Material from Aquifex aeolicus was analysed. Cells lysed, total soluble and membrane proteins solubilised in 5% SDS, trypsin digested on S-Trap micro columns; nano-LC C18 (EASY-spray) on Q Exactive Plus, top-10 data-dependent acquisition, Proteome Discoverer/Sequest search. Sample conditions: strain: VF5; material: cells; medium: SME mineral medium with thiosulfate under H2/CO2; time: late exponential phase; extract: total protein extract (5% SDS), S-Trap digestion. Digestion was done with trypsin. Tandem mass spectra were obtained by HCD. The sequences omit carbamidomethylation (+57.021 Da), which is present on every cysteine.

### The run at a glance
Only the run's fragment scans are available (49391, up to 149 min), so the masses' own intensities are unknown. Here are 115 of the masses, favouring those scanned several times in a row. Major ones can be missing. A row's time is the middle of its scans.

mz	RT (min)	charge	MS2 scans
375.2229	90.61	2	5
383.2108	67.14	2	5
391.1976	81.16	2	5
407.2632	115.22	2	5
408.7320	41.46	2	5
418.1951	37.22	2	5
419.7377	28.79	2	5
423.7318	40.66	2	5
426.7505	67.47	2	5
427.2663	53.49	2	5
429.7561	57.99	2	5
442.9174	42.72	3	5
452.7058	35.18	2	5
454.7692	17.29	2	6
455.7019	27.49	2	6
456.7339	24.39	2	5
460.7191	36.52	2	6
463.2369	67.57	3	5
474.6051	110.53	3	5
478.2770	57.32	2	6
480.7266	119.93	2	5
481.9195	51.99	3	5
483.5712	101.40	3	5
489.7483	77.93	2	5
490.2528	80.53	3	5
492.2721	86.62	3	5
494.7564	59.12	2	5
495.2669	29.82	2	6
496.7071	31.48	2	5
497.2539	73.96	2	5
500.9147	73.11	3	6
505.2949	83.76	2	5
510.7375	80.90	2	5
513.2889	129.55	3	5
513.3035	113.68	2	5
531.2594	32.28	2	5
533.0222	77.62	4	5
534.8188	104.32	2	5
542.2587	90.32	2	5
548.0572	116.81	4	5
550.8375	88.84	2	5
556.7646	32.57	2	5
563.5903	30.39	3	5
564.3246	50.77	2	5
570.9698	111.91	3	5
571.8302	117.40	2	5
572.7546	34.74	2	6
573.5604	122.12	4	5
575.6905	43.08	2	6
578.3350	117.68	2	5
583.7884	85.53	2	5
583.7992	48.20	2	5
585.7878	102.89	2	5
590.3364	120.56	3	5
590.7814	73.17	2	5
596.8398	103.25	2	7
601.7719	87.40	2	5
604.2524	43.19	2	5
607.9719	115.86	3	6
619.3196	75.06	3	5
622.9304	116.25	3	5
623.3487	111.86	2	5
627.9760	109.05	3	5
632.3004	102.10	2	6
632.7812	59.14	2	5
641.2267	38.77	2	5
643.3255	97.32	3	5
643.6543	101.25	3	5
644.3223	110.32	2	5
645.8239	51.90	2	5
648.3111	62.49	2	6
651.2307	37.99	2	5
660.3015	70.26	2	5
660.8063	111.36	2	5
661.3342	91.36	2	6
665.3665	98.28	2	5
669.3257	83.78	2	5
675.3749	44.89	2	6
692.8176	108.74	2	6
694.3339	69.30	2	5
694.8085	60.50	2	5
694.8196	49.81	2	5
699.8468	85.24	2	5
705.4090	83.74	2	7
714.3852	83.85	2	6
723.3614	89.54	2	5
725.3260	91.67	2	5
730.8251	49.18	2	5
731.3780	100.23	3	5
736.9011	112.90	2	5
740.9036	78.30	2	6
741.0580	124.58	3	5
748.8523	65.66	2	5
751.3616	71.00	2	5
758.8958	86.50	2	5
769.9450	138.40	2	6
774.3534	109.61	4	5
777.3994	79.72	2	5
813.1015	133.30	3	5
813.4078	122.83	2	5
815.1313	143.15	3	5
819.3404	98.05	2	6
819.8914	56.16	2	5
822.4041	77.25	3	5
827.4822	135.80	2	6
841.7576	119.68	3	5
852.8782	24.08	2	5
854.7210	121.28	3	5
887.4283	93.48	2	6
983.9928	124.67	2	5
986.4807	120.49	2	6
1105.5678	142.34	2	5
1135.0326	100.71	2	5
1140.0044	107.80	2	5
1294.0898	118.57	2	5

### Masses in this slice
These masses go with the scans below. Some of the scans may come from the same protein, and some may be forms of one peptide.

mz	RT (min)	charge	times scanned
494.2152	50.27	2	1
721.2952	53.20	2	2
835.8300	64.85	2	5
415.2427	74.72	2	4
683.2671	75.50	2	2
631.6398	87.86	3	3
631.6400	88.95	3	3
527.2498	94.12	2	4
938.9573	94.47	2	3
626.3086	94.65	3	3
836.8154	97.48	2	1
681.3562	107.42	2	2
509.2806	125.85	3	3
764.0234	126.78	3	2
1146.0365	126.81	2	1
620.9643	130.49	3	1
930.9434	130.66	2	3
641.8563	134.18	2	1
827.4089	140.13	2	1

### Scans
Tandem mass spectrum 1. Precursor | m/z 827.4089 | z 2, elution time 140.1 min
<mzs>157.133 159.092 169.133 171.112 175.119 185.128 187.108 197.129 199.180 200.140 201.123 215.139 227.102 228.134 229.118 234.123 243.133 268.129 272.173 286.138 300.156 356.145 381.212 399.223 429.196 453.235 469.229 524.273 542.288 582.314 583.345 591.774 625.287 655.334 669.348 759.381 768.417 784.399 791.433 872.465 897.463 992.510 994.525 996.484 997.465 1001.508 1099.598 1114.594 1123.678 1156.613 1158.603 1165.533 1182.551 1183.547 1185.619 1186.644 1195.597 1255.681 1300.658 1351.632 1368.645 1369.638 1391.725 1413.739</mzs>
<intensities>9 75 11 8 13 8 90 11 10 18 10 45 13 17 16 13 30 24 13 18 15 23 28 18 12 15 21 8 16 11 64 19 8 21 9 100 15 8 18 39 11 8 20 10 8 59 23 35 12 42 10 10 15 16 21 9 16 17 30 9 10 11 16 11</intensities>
Best match: VSPEELIENGNWVAP - high
Protein: Phosphomethylpyrimidine synthase (thiC, O67259)
Marked peaks:
imm W	159.092
b2	187.108
b6	655.334
b7	768.417
b8	897.463
b11-NH3	1165.533
b11	1182.551
b11 iso1	1183.547
b12-NH3	1351.632
b12	1368.645
b12 iso1	1369.638

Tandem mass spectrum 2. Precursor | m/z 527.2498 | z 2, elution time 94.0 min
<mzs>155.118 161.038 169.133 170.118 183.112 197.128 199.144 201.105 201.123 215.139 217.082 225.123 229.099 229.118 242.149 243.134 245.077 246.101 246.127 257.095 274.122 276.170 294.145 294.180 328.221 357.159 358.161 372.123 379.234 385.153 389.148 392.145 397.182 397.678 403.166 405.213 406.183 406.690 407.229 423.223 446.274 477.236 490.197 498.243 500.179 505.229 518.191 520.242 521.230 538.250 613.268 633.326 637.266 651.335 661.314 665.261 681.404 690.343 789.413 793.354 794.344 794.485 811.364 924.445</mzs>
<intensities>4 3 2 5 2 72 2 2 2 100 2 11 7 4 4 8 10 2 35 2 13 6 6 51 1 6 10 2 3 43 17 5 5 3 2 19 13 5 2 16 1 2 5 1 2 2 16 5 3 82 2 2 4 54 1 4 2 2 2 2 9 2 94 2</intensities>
Best match: EICIDEFK - very high
Protein: thioredoxin-dependent peroxiredoxin (aq_495, O66785)
Marked peaks:
ID-CO internal	201.123
a2	215.139
DE-CO internal	217.082
b2-H2O	225.123
ID internal	229.118
b2	243.134
DE internal	245.077
IC-CO internal	246.127
IC internal	274.122
y2-H2O	276.170
y2	294.180
IDE internal	358.161
b3-H2O	385.153
CID internal	389.148
DEF internal	392.145
y6-H2O 2+	397.182
b3	403.166
y3-H2O	405.213
y6 2+	406.183
y3	423.223
b4-H2O	498.243
IDEF internal	505.229
CIDE internal	518.191
y4-H2O	520.242
y4	538.250
b5-H2O	613.268
y5-H2O	633.326
y5	651.335
y6-H2O	793.354
y6-NH3	794.344
y6	811.364
y7	924.445

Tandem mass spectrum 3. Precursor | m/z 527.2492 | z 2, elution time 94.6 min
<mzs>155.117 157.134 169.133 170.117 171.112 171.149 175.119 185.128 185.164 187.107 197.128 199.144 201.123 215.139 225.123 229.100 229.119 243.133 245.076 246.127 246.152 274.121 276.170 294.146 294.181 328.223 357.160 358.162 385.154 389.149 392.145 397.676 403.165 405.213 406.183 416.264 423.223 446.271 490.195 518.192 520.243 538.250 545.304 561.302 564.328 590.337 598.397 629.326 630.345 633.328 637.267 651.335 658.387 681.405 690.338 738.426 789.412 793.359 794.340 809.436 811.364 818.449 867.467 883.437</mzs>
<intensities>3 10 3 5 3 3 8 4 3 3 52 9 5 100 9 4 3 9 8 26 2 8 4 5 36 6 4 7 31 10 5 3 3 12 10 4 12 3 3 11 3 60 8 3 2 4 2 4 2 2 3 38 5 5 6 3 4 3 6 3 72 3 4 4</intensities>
Same precursor as scan 2. Recurring here: scan 2's b2, b3, y2, y3, y4, y5, y6 and y6 2+.
Best match: EICIDEFK - very high
Protein: thioredoxin-dependent peroxiredoxin (aq_495, O66785)
Marked peaks:
ID-CO internal	201.123
a2	215.139
b2-H2O	225.123
ID internal	229.119
b2	243.133
DE internal	245.076
IC-CO internal	246.127
IC internal	274.121
y2-H2O	276.170
y2	294.181
IDE internal	358.162
b3-H2O	385.154
CID internal	389.149
DEF internal	392.145
y6-NH3 2+	397.676
b3	403.165
y3-H2O	405.213
y6 2+	406.183
y3	423.223
CIDE internal	518.192
y4-H2O	520.243
y4	538.250
y5-H2O	633.328
y5	651.335
y6-H2O	793.359
y6-NH3	794.340
y6	811.364

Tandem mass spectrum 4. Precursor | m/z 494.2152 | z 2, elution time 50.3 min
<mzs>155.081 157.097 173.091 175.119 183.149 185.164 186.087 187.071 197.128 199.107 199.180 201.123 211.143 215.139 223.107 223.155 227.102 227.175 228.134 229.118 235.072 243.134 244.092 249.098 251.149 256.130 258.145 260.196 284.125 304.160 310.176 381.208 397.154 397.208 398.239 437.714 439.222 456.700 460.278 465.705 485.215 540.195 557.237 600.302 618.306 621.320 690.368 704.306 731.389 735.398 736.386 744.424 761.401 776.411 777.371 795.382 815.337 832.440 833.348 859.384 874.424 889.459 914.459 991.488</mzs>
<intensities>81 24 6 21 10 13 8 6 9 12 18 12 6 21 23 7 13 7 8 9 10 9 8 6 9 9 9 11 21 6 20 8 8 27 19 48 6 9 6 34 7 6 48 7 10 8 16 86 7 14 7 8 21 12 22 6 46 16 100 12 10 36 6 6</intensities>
Best match: GPEFCSYK - very high
Protein: Phosphomethylpyrimidine synthase (thiC, O67259)
Marked peaks:
b2	155.081
PE-CO internal	199.107
PE internal	227.102
a3	256.130
b3	284.125
y2	310.176
y3	397.208
y7-H2O 2+	456.700
y7 2+	465.705
parent-H2O 2+	485.215
y4	557.237
y5	704.306
y6-H2O	815.337
y6	833.348

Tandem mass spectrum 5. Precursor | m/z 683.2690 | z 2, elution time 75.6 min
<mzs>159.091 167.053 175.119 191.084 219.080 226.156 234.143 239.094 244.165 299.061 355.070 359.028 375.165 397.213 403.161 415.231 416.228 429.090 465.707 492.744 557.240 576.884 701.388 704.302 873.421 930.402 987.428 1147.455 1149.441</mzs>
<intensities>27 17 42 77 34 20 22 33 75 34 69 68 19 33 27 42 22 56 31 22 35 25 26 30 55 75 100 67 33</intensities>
Compared with scan 4, this peptide measures about 378.11 Da heavier. Shared peaks include scan 4's y3, y4, y5 and y7 2+.
Best match: SMCGPEFCSYK - very high
Protein: Phosphomethylpyrimidine synthase (thiC, O67259)
Marked peaks:
a2	191.084
b2	219.080
y3	397.213
y7 2+	465.707
y4	557.240
y5	704.302
y7	930.402
y8	987.428
y9	1147.455

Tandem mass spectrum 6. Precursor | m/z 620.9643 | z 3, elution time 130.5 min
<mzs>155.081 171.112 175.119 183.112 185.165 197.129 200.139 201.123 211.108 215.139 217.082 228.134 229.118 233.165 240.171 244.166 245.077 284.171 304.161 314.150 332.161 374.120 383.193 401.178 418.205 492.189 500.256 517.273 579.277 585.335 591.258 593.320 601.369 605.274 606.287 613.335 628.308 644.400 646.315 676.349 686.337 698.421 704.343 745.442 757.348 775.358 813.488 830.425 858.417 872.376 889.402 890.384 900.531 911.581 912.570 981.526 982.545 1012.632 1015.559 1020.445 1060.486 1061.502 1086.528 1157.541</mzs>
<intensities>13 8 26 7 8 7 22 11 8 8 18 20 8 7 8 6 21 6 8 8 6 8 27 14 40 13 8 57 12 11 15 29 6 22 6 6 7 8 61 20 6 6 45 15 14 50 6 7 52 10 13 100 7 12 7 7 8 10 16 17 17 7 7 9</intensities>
Best match: VPSFCLPGIDEEVNER - very high
Protein: thioredoxin-dependent peroxiredoxin (aq_495, O66785)
Marked peaks:
PG internal	155.081
GI internal	171.112
y1	175.119
b2	197.129
ID-CO internal	201.123
DE-CO internal	217.082
ID internal	229.118
DE internal	245.077
y2	304.161
PSF-H2O internal	314.150
PSF internal	332.161
DEE internal	374.120
PGID internal	383.193
y3-NH3	401.178
y3	418.205
PSFC internal	492.189
y4	517.273
y10 2+	579.277
b5	591.258
PSFCL internal	605.274
y5-H2O	628.308
y5	646.315
a6	676.349
b6-H2O	686.337
b6	704.343
y6-H2O	757.348
y6	775.358
a8	830.425
b8	858.417
y7-H2O	872.376
y7	890.384
y9	1060.486
b10	1086.528
y10	1157.541

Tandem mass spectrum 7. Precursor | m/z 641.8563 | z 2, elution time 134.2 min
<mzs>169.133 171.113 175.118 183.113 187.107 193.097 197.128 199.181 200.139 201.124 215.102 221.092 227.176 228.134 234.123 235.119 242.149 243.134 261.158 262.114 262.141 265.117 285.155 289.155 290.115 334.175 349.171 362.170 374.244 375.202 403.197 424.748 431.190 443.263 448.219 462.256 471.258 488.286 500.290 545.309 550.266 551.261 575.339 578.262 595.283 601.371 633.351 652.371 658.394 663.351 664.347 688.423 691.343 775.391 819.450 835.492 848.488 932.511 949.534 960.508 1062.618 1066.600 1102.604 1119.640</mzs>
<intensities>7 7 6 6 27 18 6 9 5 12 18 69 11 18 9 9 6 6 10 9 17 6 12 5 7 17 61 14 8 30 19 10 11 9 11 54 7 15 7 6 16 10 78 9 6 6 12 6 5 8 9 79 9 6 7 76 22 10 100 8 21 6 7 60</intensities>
Best match: YGLNFILLSDK - very high
Protein: thioredoxin-dependent peroxiredoxin (aq_495, O66785)
Marked peaks:
GL internal	171.113
LS-H2O internal	183.113
a2	193.097
IL-CO internal	199.181
LN-CO internal	200.139
LS internal	201.124
b2	221.092
IL internal	227.176
LN internal	228.134
FI internal	261.158
y2	262.141
GLN internal	285.155
b3	334.175
y3	349.171
FIL internal	374.244
LNF internal	375.202
b4-NH3	431.190
b4	448.219
y4	462.256
LNFI internal	488.286
y5	575.339
b5-NH3	578.262
b5	595.283
y6	688.423
b6-NH3	691.343
y7	835.492
y8-NH3	932.511
y8	949.534
y9	1062.618
y10-NH3	1102.604
y10	1119.640

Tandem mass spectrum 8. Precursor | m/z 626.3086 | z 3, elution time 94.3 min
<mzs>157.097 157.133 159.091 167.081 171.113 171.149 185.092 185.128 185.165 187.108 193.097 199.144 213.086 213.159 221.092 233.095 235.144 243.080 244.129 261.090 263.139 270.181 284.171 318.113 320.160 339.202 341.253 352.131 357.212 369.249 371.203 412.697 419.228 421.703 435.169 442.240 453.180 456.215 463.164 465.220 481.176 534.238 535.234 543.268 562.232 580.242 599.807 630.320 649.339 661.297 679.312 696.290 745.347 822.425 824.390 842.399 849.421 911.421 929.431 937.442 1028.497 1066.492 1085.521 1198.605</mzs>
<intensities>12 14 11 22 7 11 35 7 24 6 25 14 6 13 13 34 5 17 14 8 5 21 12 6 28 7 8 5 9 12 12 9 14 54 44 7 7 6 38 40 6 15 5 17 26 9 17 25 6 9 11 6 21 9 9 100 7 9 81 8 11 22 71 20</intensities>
Best match: EMGYVVIGVSPDSTASHK - very high
Protein: thioredoxin-dependent peroxiredoxin (aq_495, O66785)
Marked peaks:
GV internal	157.097
SP-H2O internal	167.081
IG internal	171.113
VV-CO internal	171.149
SP internal	185.092
VI-CO internal	185.165
VS internal	187.108
GY-CO internal	193.097
VV internal	199.144
PD internal	213.086
VI internal	213.159
GY internal	221.092
a2	233.095
b2-H2O	243.080
GVS internal	244.129
b2	261.090
y5-H2O 2+	263.139
VIG internal	270.181
y2	284.171
b3	318.113
GYV internal	320.160
MGY internal	352.131
IGVS internal	357.212
VVIG internal	369.249
y3	371.203
y8-H2O 2+	412.697
GYVV internal	419.228
y8 2+	421.703
y4	442.240
a4	453.180
y9-H2O 2+	456.215
b4-H2O	463.164
y9 2+	465.220
b4	481.176
y11 2+	543.268
b5-H2O	562.232
b5	580.242
y12 2+	599.807
y6	630.320
y13 2+	649.339
b6-H2O	661.297
b6	679.312
y7	745.347
y8-H2O	824.390
y8	842.399
b8	849.421
y9-H2O	911.421
y9	929.431
y10	1028.497
y11	1085.521
y12	1198.605

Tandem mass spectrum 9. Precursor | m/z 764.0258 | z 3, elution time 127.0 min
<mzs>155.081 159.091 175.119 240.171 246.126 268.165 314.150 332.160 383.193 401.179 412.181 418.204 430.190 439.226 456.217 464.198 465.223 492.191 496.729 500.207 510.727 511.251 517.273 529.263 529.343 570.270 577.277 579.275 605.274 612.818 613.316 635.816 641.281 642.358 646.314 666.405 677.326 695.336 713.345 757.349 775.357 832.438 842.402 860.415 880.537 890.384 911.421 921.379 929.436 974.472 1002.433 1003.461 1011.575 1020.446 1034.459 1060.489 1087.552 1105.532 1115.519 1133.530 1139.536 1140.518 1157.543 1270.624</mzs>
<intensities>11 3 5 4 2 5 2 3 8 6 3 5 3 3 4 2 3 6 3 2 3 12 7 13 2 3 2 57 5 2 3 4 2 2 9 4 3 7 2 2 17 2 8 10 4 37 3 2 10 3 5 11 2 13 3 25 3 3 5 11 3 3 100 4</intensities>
Against scan 6, the neutral mass is about 429.18 Da heavier. Shared peaks include that scan's y3, y4, y5, y6, y7, y9, y10 and y10 2+. Moved by the same mass: scan 6's b5 to 1020.446 (b9 here), b6 to 1133.530 (b10 here).
Best match: EGDKVPSFCLPGIDEEVNER - very high
Protein: thioredoxin-dependent peroxiredoxin (aq_495, O66785)
Marked peaks:
PG internal	155.081
y1	175.119
LPG internal	268.165
PSF-H2O internal	314.150
PSF internal	332.160
PGID internal	383.193
y3-NH3	401.179
b4-H2O	412.181
y3	418.204
b4	430.190
PSFC internal	492.191
b9 2+	510.727
b5-H2O	511.251
y4	517.273
b5	529.263
y10-H2O 2+	570.270
y10 2+	579.275
PSFCL internal	605.274
y11 2+	635.816
PGIDEE internal	641.281
y5	646.314
b7-H2O	695.336
b7	713.345
y6-H2O	757.349
y6	775.357
b8-H2O	842.402
b8	860.415
y7	890.384
b9-H2O	1002.433
y8	1003.461
b9	1020.446
y9	1060.489
a10	1105.532
b10-H2O	1115.519
b10	1133.530
y10-H2O	1139.536
y10-NH3	1140.518
y10	1157.543
y11	1270.624

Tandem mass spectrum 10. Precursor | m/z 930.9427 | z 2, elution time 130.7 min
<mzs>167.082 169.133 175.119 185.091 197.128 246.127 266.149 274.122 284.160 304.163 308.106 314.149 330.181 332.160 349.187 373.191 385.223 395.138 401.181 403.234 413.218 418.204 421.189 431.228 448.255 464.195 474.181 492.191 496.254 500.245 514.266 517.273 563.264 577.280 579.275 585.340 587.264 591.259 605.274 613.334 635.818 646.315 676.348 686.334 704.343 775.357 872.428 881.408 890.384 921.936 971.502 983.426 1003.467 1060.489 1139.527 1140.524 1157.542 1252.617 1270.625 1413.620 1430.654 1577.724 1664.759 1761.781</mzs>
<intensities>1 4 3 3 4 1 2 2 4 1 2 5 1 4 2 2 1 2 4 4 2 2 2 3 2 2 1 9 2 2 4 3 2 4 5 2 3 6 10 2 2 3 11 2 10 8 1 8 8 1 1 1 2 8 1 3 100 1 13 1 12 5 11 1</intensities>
The same neutral mass as scan 6, at another charge and at about the same time. Recurring here: scan 6's y3, y4, y5, y6, y7, y9, y10 and y10 2+.
Best match: VPSFCLPGIDEEVNER - very high
Protein: thioredoxin-dependent peroxiredoxin (aq_495, O66785)
Marked peaks:
PS-H2O internal	167.082
a2	169.133
y1	175.119
PS internal	185.091
b2	197.128
CL-CO internal	246.127
b3-H2O	266.149
CL internal	274.122
b3	284.160
y2	304.163
FC internal	308.106
PSF-H2O internal	314.149
PSF internal	332.160
SFC internal	395.138
y3-NH3	401.181
a4	403.234
b4-H2O	413.218
y3	418.204
FCL internal	421.189
b4	431.228
PSFC internal	492.191
y4-NH3	500.245
y4	517.273
a5	563.264
y10 2+	579.275
b5	591.259
PSFCL internal	605.274
y11 2+	635.818
y5	646.315
a6	676.348
b6-H2O	686.334
b6	704.343
y6	775.357
y15 2+	881.408
y7	890.384
parent-H2O 2+	921.936
b9	971.502
y8	1003.467
y9	1060.489
y10-H2O	1139.527
y10-NH3	1140.524
y10	1157.542
y11-H2O	1252.617
y11	1270.625
y12-NH3	1413.620
y12	1430.654
y13	1577.724
y14	1664.759

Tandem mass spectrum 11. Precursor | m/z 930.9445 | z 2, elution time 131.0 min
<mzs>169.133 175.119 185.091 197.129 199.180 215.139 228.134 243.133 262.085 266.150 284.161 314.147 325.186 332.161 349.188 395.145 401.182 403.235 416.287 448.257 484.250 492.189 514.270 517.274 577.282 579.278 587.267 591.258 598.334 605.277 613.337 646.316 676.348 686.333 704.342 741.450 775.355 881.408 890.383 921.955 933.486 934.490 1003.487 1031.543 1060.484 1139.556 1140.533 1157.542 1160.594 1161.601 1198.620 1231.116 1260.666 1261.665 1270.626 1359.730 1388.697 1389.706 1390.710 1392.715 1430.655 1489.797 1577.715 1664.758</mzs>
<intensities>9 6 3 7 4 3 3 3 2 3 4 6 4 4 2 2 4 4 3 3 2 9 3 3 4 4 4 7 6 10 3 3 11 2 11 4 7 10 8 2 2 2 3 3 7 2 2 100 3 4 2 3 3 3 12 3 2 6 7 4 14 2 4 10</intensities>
The same neutral mass as scan 6, in a different charge state. Recurring here: scan 6's y1, y4, y5, y6, y7, y9, y10 and y10 2+.
Best match: VPSFCLPGIDEEVNER - very high
Protein: thioredoxin-dependent peroxiredoxin (aq_495, O66785)
Marked peaks:
a2	169.133
y1	175.119
PS internal	185.091
b2	197.129
b3-H2O	266.150
b3	284.161
PSF-H2O internal	314.147
PSF internal	332.161
y3-NH3	401.182
PSFC internal	492.189
y4	517.274
y10 2+	579.278
b5	591.258
PSFCL internal	605.277
y5	646.316
a6	676.348
b6-H2O	686.333
b6	704.342
y6	775.355
y15 2+	881.408
y7	890.383
y9	1060.484
y10	1157.542
y11	1270.626
y12	1430.655
y13	1577.715
y14	1664.758

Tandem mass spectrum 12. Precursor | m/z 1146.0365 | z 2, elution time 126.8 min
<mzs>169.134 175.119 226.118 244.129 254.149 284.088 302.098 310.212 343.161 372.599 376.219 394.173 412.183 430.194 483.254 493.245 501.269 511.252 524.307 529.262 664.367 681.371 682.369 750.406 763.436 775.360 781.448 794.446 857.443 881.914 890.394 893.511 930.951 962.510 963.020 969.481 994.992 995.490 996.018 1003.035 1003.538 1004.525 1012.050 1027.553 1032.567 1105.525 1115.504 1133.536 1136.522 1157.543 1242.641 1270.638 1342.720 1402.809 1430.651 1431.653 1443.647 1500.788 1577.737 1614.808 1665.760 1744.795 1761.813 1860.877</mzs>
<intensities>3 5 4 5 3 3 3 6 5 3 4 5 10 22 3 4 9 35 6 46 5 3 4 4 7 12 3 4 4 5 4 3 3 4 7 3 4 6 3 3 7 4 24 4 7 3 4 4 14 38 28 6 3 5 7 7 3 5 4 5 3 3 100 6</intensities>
Best match: EGDKVPSFCLPGIDEEVNER as its M+1 isotope - very high
Protein: thioredoxin-dependent peroxiredoxin (aq_495, O66785)
Marked peaks:
y1	175.119
DK internal	244.129
b3-H2O	284.088
b3	302.098
EVN internal	343.161
b4-H2O	412.183
b4	430.194
a5	501.269
b5-H2O	511.252
b5	529.262
y6	775.360
y7	890.394
y16 2+	930.951
y17 2+	994.992
y17 2+ iso1	995.490
b10-H2O	1115.504
b10	1133.536
parent-H2O 2+	1136.522
y10	1157.543
y11	1270.638
y12	1430.651
y12 iso1	1431.653
y13	1577.737
y15-NH3	1744.795
y15	1761.813
y16	1860.877

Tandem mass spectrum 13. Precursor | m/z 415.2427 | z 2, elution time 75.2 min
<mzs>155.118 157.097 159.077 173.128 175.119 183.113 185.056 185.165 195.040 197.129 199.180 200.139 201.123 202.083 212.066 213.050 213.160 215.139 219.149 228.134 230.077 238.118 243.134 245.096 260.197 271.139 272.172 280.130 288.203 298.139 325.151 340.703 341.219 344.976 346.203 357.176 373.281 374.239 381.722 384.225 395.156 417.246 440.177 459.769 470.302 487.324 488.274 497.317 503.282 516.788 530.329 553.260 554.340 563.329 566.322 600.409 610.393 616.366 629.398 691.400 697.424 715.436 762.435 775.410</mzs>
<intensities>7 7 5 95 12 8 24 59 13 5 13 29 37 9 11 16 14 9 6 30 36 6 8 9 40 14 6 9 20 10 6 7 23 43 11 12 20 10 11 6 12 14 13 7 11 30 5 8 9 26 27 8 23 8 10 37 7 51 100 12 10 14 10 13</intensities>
Best match: DNLNLLK - high
Protein: thioredoxin-dependent peroxiredoxin (aq_495, O66785)
Marked peaks:
a2	202.083
b2-H2O	212.066
b2-NH3	213.050
b2	230.077
y2	260.197
b3-H2O	325.151
LNL internal	341.219
y3	373.281
b4-NH3	440.177
y4	487.324
b5-NH3	553.260
y5	600.409
y6-NH3	697.424

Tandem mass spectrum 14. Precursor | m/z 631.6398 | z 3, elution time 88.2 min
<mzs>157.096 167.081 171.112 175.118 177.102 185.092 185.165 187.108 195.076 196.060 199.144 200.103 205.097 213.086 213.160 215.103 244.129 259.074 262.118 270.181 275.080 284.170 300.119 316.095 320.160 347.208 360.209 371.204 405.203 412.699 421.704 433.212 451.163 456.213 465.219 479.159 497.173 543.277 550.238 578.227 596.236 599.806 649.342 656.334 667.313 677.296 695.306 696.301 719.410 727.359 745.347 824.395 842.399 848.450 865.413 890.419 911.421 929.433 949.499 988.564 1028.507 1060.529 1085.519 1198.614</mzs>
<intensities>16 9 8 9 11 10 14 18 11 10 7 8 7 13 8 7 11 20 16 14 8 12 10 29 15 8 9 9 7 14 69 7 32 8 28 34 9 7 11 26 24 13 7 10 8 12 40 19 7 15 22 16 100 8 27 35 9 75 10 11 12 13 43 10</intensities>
Relative to scan 8, the neutral mass is about 15.99 Da heavier. The peaks in common include that scan's y8 2+, y9, y9 2+, y10, y11, y12, y12 2+ and y13 2+. Shifted by that mass: scan 8's b4 to 497.173, b5 to 596.236, b6 to 695.306, b8 to 865.413.
Best match: EM[Oxidation]GYVVIGVSPDSTASHK - very high
Protein: thioredoxin-dependent peroxiredoxin (aq_495, O66785)
Marked peaks:
GV internal	157.096
SP-H2O internal	167.081
IG internal	171.112
y3-H2O 2+	177.102
SP internal	185.092
VI-CO internal	185.165
VS internal	187.108
VV internal	199.144
b2-CH4SO	213.086
VI internal	213.160
GVS internal	244.129
b2-H2O	259.074
VIG internal	270.181
y2	284.170
SPD internal	300.119
b3-H2O	316.095
GYV internal	320.160
y3	371.204
y8-H2O 2+	412.699
y8 2+	421.704
y9-H2O 2+	456.213
y9 2+	465.219
b4-H2O	479.159
b4	497.173
b5-H2O	578.227
b5	596.236
y12 2+	599.806
y13 2+	649.342
a6	667.313
b6-H2O	677.296
b6	695.306
y7	745.347
y8-H2O	824.395
y8	842.399
b8	865.413
y9-H2O	911.421
y9	929.433
y10	1028.507
y11	1085.519
y12	1198.614

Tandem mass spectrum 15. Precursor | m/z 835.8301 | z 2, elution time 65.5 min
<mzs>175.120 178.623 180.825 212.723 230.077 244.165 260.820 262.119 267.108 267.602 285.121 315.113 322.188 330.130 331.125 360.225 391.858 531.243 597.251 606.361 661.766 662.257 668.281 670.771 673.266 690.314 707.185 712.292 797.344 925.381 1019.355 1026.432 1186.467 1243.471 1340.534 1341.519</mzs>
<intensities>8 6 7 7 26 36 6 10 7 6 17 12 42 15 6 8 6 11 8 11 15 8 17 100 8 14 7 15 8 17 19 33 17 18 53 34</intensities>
Best match: DNTPGCTQEACDFR - very high
Protein: thioredoxin-dependent peroxiredoxin (aq_495, O66785)
Marked peaks:
y1	175.120
b2	230.077
PGC internal	315.113
y2	322.188
b3	331.125
y4	597.251
y11-H2O 2+	661.766
y11-NH3 2+	662.257
y5	668.281
y11 2+	670.771
PGCTQE internal	673.266
y12-H2O 2+	712.292
y7	925.381
y8	1026.432
y9	1186.467
y10	1243.471
y11	1340.534

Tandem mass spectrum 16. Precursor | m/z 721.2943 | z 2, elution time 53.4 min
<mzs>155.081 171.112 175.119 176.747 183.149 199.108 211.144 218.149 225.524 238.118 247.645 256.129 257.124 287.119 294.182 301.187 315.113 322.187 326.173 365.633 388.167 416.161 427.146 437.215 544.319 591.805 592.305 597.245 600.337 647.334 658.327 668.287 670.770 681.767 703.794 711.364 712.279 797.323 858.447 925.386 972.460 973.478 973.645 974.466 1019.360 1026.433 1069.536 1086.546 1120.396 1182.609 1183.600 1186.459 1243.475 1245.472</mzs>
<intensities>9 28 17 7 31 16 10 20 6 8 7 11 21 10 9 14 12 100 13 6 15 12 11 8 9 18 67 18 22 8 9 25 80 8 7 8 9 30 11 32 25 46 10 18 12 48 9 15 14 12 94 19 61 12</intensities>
Compared with scan 15, this peptide measures about 229.07 Da lighter. Recurring here: scan 15's y2, y4, y5, y7, y8, y9, y10 and y11 2+.
Best match: TPGCTQEACDFR - very high
Protein: thioredoxin-dependent peroxiredoxin (aq_495, O66785)
Marked peaks:
PG internal	155.081
a2	171.112
y1	175.119
b2	199.108
b3-H2O	238.118
b3	256.129
PGC internal	315.113
y2	322.187
a4	388.167
b4	416.161
y3	437.215
y4	597.245
y5	668.287
y11 2+	670.770
y6	797.323
y7	925.386
y8	1026.433
b10	1120.396
y9	1186.459
y10	1243.475

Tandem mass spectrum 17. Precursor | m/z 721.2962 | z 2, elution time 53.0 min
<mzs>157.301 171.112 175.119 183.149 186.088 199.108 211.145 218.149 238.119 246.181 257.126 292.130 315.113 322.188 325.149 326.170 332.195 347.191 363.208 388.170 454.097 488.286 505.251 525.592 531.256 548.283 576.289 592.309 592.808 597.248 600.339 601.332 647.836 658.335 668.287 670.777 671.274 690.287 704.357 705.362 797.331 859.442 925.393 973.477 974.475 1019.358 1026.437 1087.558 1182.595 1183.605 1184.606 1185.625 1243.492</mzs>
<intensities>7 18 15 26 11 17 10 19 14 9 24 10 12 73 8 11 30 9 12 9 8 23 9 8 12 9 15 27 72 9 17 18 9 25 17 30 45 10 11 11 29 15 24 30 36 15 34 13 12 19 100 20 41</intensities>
Same precursor as scan 16 and at about the same time. Shared peaks include that scan's y2, y4, y5, y6, y7, y8, y10 and y11 2+.
Best match: TPGCTQEACDFR - very high
Protein: thioredoxin-dependent peroxiredoxin (aq_495, O66785)
Marked peaks:
a2	171.112
y1	175.119
b2	199.108
b3-H2O	238.119
PGC internal	315.113
y2	322.188
y4	597.248
y5	668.287
y11 2+	670.777
y11 2+ iso1	671.274
y6	797.331
y7	925.393
y8	1026.437
y10	1243.492

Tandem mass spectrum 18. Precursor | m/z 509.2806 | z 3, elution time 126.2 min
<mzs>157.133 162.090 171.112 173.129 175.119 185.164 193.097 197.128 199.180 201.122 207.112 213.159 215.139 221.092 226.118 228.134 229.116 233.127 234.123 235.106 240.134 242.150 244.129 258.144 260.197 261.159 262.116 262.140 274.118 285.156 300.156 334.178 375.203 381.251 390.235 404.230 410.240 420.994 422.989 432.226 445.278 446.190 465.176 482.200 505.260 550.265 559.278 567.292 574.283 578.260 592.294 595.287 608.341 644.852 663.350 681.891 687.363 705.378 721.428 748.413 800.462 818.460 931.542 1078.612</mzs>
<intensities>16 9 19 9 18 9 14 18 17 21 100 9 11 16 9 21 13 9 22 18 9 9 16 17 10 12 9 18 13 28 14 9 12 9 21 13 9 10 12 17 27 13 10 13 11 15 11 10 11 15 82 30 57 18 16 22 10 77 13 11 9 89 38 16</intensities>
Compared with scan 7, this peptide measures about 243.12 Da heavier. The peaks in common include scan 7's b2, b3, b5 and y2. Shifted by that mass: that scan's y3 to 592.294 (y5 here), y4 to 705.378 (y6 here), y5 to 818.460 (y7 here), y6 to 931.542 (y8 here), y7 to 1078.612 (y9 here).
Best match: YGLNFILLSDKDK - very high
Protein: thioredoxin-dependent peroxiredoxin (aq_495, O66785)
Marked peaks:
GL internal	171.112
LS-CO internal	173.129
a2	193.097
LS internal	201.122
b2	221.092
LN internal	228.134
y2-H2O	244.129
FI internal	261.159
y2	262.140
GLN internal	285.156
b3	334.178
LNF internal	375.203
y3	390.235
GLNF internal	432.226
SDKD internal	446.190
y4	505.260
a5	567.292
y5-H2O	574.283
b5-NH3	578.260
y5	592.294
b5	595.287
y12 2+	681.891
y6-H2O	687.363
y6	705.378
y7	818.460
y8	931.542
y9	1078.612

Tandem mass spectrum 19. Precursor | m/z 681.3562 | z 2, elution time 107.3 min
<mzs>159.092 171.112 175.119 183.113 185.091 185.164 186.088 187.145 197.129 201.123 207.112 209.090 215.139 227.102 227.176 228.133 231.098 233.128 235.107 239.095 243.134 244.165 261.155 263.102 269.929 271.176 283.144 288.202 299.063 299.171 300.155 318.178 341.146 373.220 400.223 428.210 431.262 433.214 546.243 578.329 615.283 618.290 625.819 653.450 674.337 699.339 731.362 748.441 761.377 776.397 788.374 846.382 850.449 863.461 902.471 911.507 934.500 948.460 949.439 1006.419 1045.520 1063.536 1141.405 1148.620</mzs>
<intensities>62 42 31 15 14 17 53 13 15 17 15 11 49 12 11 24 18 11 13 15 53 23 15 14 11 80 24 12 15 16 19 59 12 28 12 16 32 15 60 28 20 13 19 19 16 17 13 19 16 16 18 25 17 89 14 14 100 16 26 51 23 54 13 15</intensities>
Best match: not identified

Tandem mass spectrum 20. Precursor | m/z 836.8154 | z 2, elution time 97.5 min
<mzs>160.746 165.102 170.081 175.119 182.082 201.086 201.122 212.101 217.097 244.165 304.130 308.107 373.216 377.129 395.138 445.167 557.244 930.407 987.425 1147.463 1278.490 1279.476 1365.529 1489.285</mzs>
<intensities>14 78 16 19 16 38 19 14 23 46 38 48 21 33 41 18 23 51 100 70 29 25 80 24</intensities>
Compared with scan 5, this peptide measures about 307.09 Da heavier. The peaks in common include scan 5's y4, y7, y8 and y9.
Best match: FCSMCGPEFCSYK - very high
Protein: Phosphomethylpyrimidine synthase (thiC, O67259)
Marked peaks:
b2	308.107
b3-H2O	377.129
b3	395.138
y4	557.244
y7	930.407
y8	987.425
y9	1147.463
y10	1278.490
y11	1365.529

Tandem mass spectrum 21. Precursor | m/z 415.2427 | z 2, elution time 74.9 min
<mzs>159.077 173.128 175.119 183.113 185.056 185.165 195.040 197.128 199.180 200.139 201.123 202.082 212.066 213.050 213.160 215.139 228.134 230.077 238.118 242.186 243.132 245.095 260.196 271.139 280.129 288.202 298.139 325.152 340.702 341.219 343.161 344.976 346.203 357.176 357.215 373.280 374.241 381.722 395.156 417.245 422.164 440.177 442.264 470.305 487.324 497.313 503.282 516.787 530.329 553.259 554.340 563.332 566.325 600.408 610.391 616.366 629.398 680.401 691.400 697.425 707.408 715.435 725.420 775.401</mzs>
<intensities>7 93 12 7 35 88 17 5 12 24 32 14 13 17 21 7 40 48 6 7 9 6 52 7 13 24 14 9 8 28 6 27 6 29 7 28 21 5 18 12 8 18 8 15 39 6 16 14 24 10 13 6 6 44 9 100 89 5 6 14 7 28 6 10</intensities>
The same precursor as scan 13 and at about the same time. Recurring here: that scan's b2, y2, y3, y4 and y5.
Best match: DNLNLLK - very high
Protein: thioredoxin-dependent peroxiredoxin (aq_495, O66785)
Marked peaks:
a2	202.082
b2-H2O	212.066
b2-NH3	213.050
b2	230.077
y2-H2O	242.186
y2	260.196
b3-H2O	325.152
LNL internal	341.219
b3	343.161
y3	373.280
b4-NH3	440.177
y4	487.324
b5-NH3	553.259
y5	600.408
y6-NH3	697.425

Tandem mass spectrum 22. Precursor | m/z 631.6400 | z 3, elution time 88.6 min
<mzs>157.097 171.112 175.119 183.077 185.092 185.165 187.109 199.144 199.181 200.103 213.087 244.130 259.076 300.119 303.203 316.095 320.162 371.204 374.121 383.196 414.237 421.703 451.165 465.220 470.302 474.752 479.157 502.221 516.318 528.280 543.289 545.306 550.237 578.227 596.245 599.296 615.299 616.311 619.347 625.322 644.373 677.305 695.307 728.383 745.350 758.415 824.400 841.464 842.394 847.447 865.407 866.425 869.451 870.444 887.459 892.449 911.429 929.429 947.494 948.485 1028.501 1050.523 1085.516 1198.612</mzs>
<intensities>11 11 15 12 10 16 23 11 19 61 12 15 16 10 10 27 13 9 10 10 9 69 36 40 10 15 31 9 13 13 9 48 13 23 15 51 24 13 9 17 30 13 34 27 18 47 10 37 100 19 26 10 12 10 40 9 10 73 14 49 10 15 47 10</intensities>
Same precursor as scan 14 and at about the same time. The peaks in common include that scan's y7, y8, y8 2+, y9, y9 2+, y10, y11 and y12.
Best match: EM[Oxidation]GYVVIGVSPDSTASHK - very high
Protein: thioredoxin-dependent peroxiredoxin (aq_495, O66785)
Marked peaks:
GV internal	157.097
IG internal	171.112
SP internal	185.092
VS internal	187.109
VV internal	199.144
b2-CH4SO	213.087
GVS internal	244.130
b2-H2O	259.076
SPD internal	300.119
b3-H2O	316.095
GYV internal	320.162
y3	371.204
y8 2+	421.703
y9 2+	465.220
b4-H2O	479.157
y5	543.289
b5-H2O	578.227
b5	596.245
b6-H2O	677.305
b6	695.307
y7	745.350
y8-H2O	824.400
y8	842.394
b8	865.407
y9-H2O	911.429
y9	929.429
y10	1028.501
y11	1085.516
y12	1198.612
Probable co-eluting peptide: LLKDEELYENVNQGVK, 3+, precursor 631.00. Ions: y3 303.203, y5 545.306, y6 644.373, b6 728.383, y7 758.415, b7 841.464, y8 887.459, y9 1050.523

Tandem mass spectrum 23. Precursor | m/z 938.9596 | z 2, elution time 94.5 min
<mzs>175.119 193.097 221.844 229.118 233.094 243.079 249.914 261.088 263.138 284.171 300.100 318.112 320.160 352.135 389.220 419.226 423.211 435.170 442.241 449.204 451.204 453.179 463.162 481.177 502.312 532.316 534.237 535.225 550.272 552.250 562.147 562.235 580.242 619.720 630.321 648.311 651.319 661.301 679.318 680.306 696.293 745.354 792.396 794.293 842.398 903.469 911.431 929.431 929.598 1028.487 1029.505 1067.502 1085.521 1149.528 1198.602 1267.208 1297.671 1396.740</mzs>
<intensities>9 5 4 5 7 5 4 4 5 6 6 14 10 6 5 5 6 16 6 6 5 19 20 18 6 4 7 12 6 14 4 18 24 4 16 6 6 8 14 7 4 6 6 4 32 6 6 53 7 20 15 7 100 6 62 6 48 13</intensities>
Same neutral mass as scan 8, at another charge and at about the same time. Recurring here: that scan's y2, y4, y6, y7, y8, y9, y11 and y12.
Best match: EMGYVVIGVSPDSTASHK - very high
Protein: thioredoxin-dependent peroxiredoxin (aq_495, O66785)
Marked peaks:
a2	233.094
b2-H2O	243.079
b2	261.088
YV internal	263.138
y2	284.171
b3-H2O	300.100
b3	318.112
GYV internal	320.160
MGY internal	352.135
GYVV internal	419.226
y4	442.241
MGYV internal	451.204
a4	453.179
b4-H2O	463.162
b4	481.177
a5	552.250
b5-H2O	562.235
b5	580.242
y6	630.321
a6	651.319
b6-H2O	661.301
b6	679.318
y7	745.354
b7	792.396
y8	842.398
y9	929.431
y11-H2O	1067.502
y11	1085.521
y12	1198.602
y13	1297.671
y14	1396.740

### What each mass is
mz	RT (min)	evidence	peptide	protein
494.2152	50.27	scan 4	GPEFCSYK	thiC
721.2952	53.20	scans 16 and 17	TPGCTQEACDFR	thioredoxin-dependent peroxiredoxin (O66785)
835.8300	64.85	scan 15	DNTPGCTQEACDFR	thioredoxin-dependent peroxiredoxin (O66785)
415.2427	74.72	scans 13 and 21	DNLNLLK	thioredoxin-dependent peroxiredoxin (O66785)
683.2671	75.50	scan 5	SMCGPEFCSYK	thiC
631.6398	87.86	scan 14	EM[Oxidation]GYVVIGVSPDSTASHK	thioredoxin-dependent peroxiredoxin (O66785)
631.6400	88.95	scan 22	EM[Oxidation]GYVVIGVSPDSTASHK	thioredoxin-dependent peroxiredoxin (O66785)
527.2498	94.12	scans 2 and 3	EICIDEFK	thioredoxin-dependent peroxiredoxin (O66785)
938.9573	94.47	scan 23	EMGYVVIGVSPDSTASHK	thioredoxin-dependent peroxiredoxin (O66785)
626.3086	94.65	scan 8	EMGYVVIGVSPDSTASHK	thioredoxin-dependent peroxiredoxin (O66785)
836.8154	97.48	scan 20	FCSMCGPEFCSYK	thiC
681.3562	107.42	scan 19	unlabelled	-
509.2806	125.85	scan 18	YGLNFILLSDKDK	thioredoxin-dependent peroxiredoxin (O66785)
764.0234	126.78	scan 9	EGDKVPSFCLPGIDEEVNER	thioredoxin-dependent peroxiredoxin (O66785)
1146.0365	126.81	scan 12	EGDKVPSFCLPGIDEEVNER as its M+1 isotope	thioredoxin-dependent peroxiredoxin (O66785)
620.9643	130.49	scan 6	VPSFCLPGIDEEVNER	thioredoxin-dependent peroxiredoxin (O66785)
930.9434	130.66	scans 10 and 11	VPSFCLPGIDEEVNER	thioredoxin-dependent peroxiredoxin (O66785)
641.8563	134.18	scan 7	YGLNFILLSDK	thioredoxin-dependent peroxiredoxin (O66785)
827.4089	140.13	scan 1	VSPEELIENGNWVAP	thiC

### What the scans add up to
- Scans 1, 4, 5 and 20: 4 peptides of Phosphomethylpyrimidine synthase (thiC, O67259). These scans cover residues 422-434 and 443-457 of its 457 residues.
- Scans 2, 3, 6, 7, 8, 9, 10, 11, 12, 13, 14, 15, 16, 17, 18, 21, 22 and 23: 9 peptides of thioredoxin-dependent peroxiredoxin (aq_495, O66785). These scans cover residues 4-31, 43-81 and 87-99 of its 161 residues.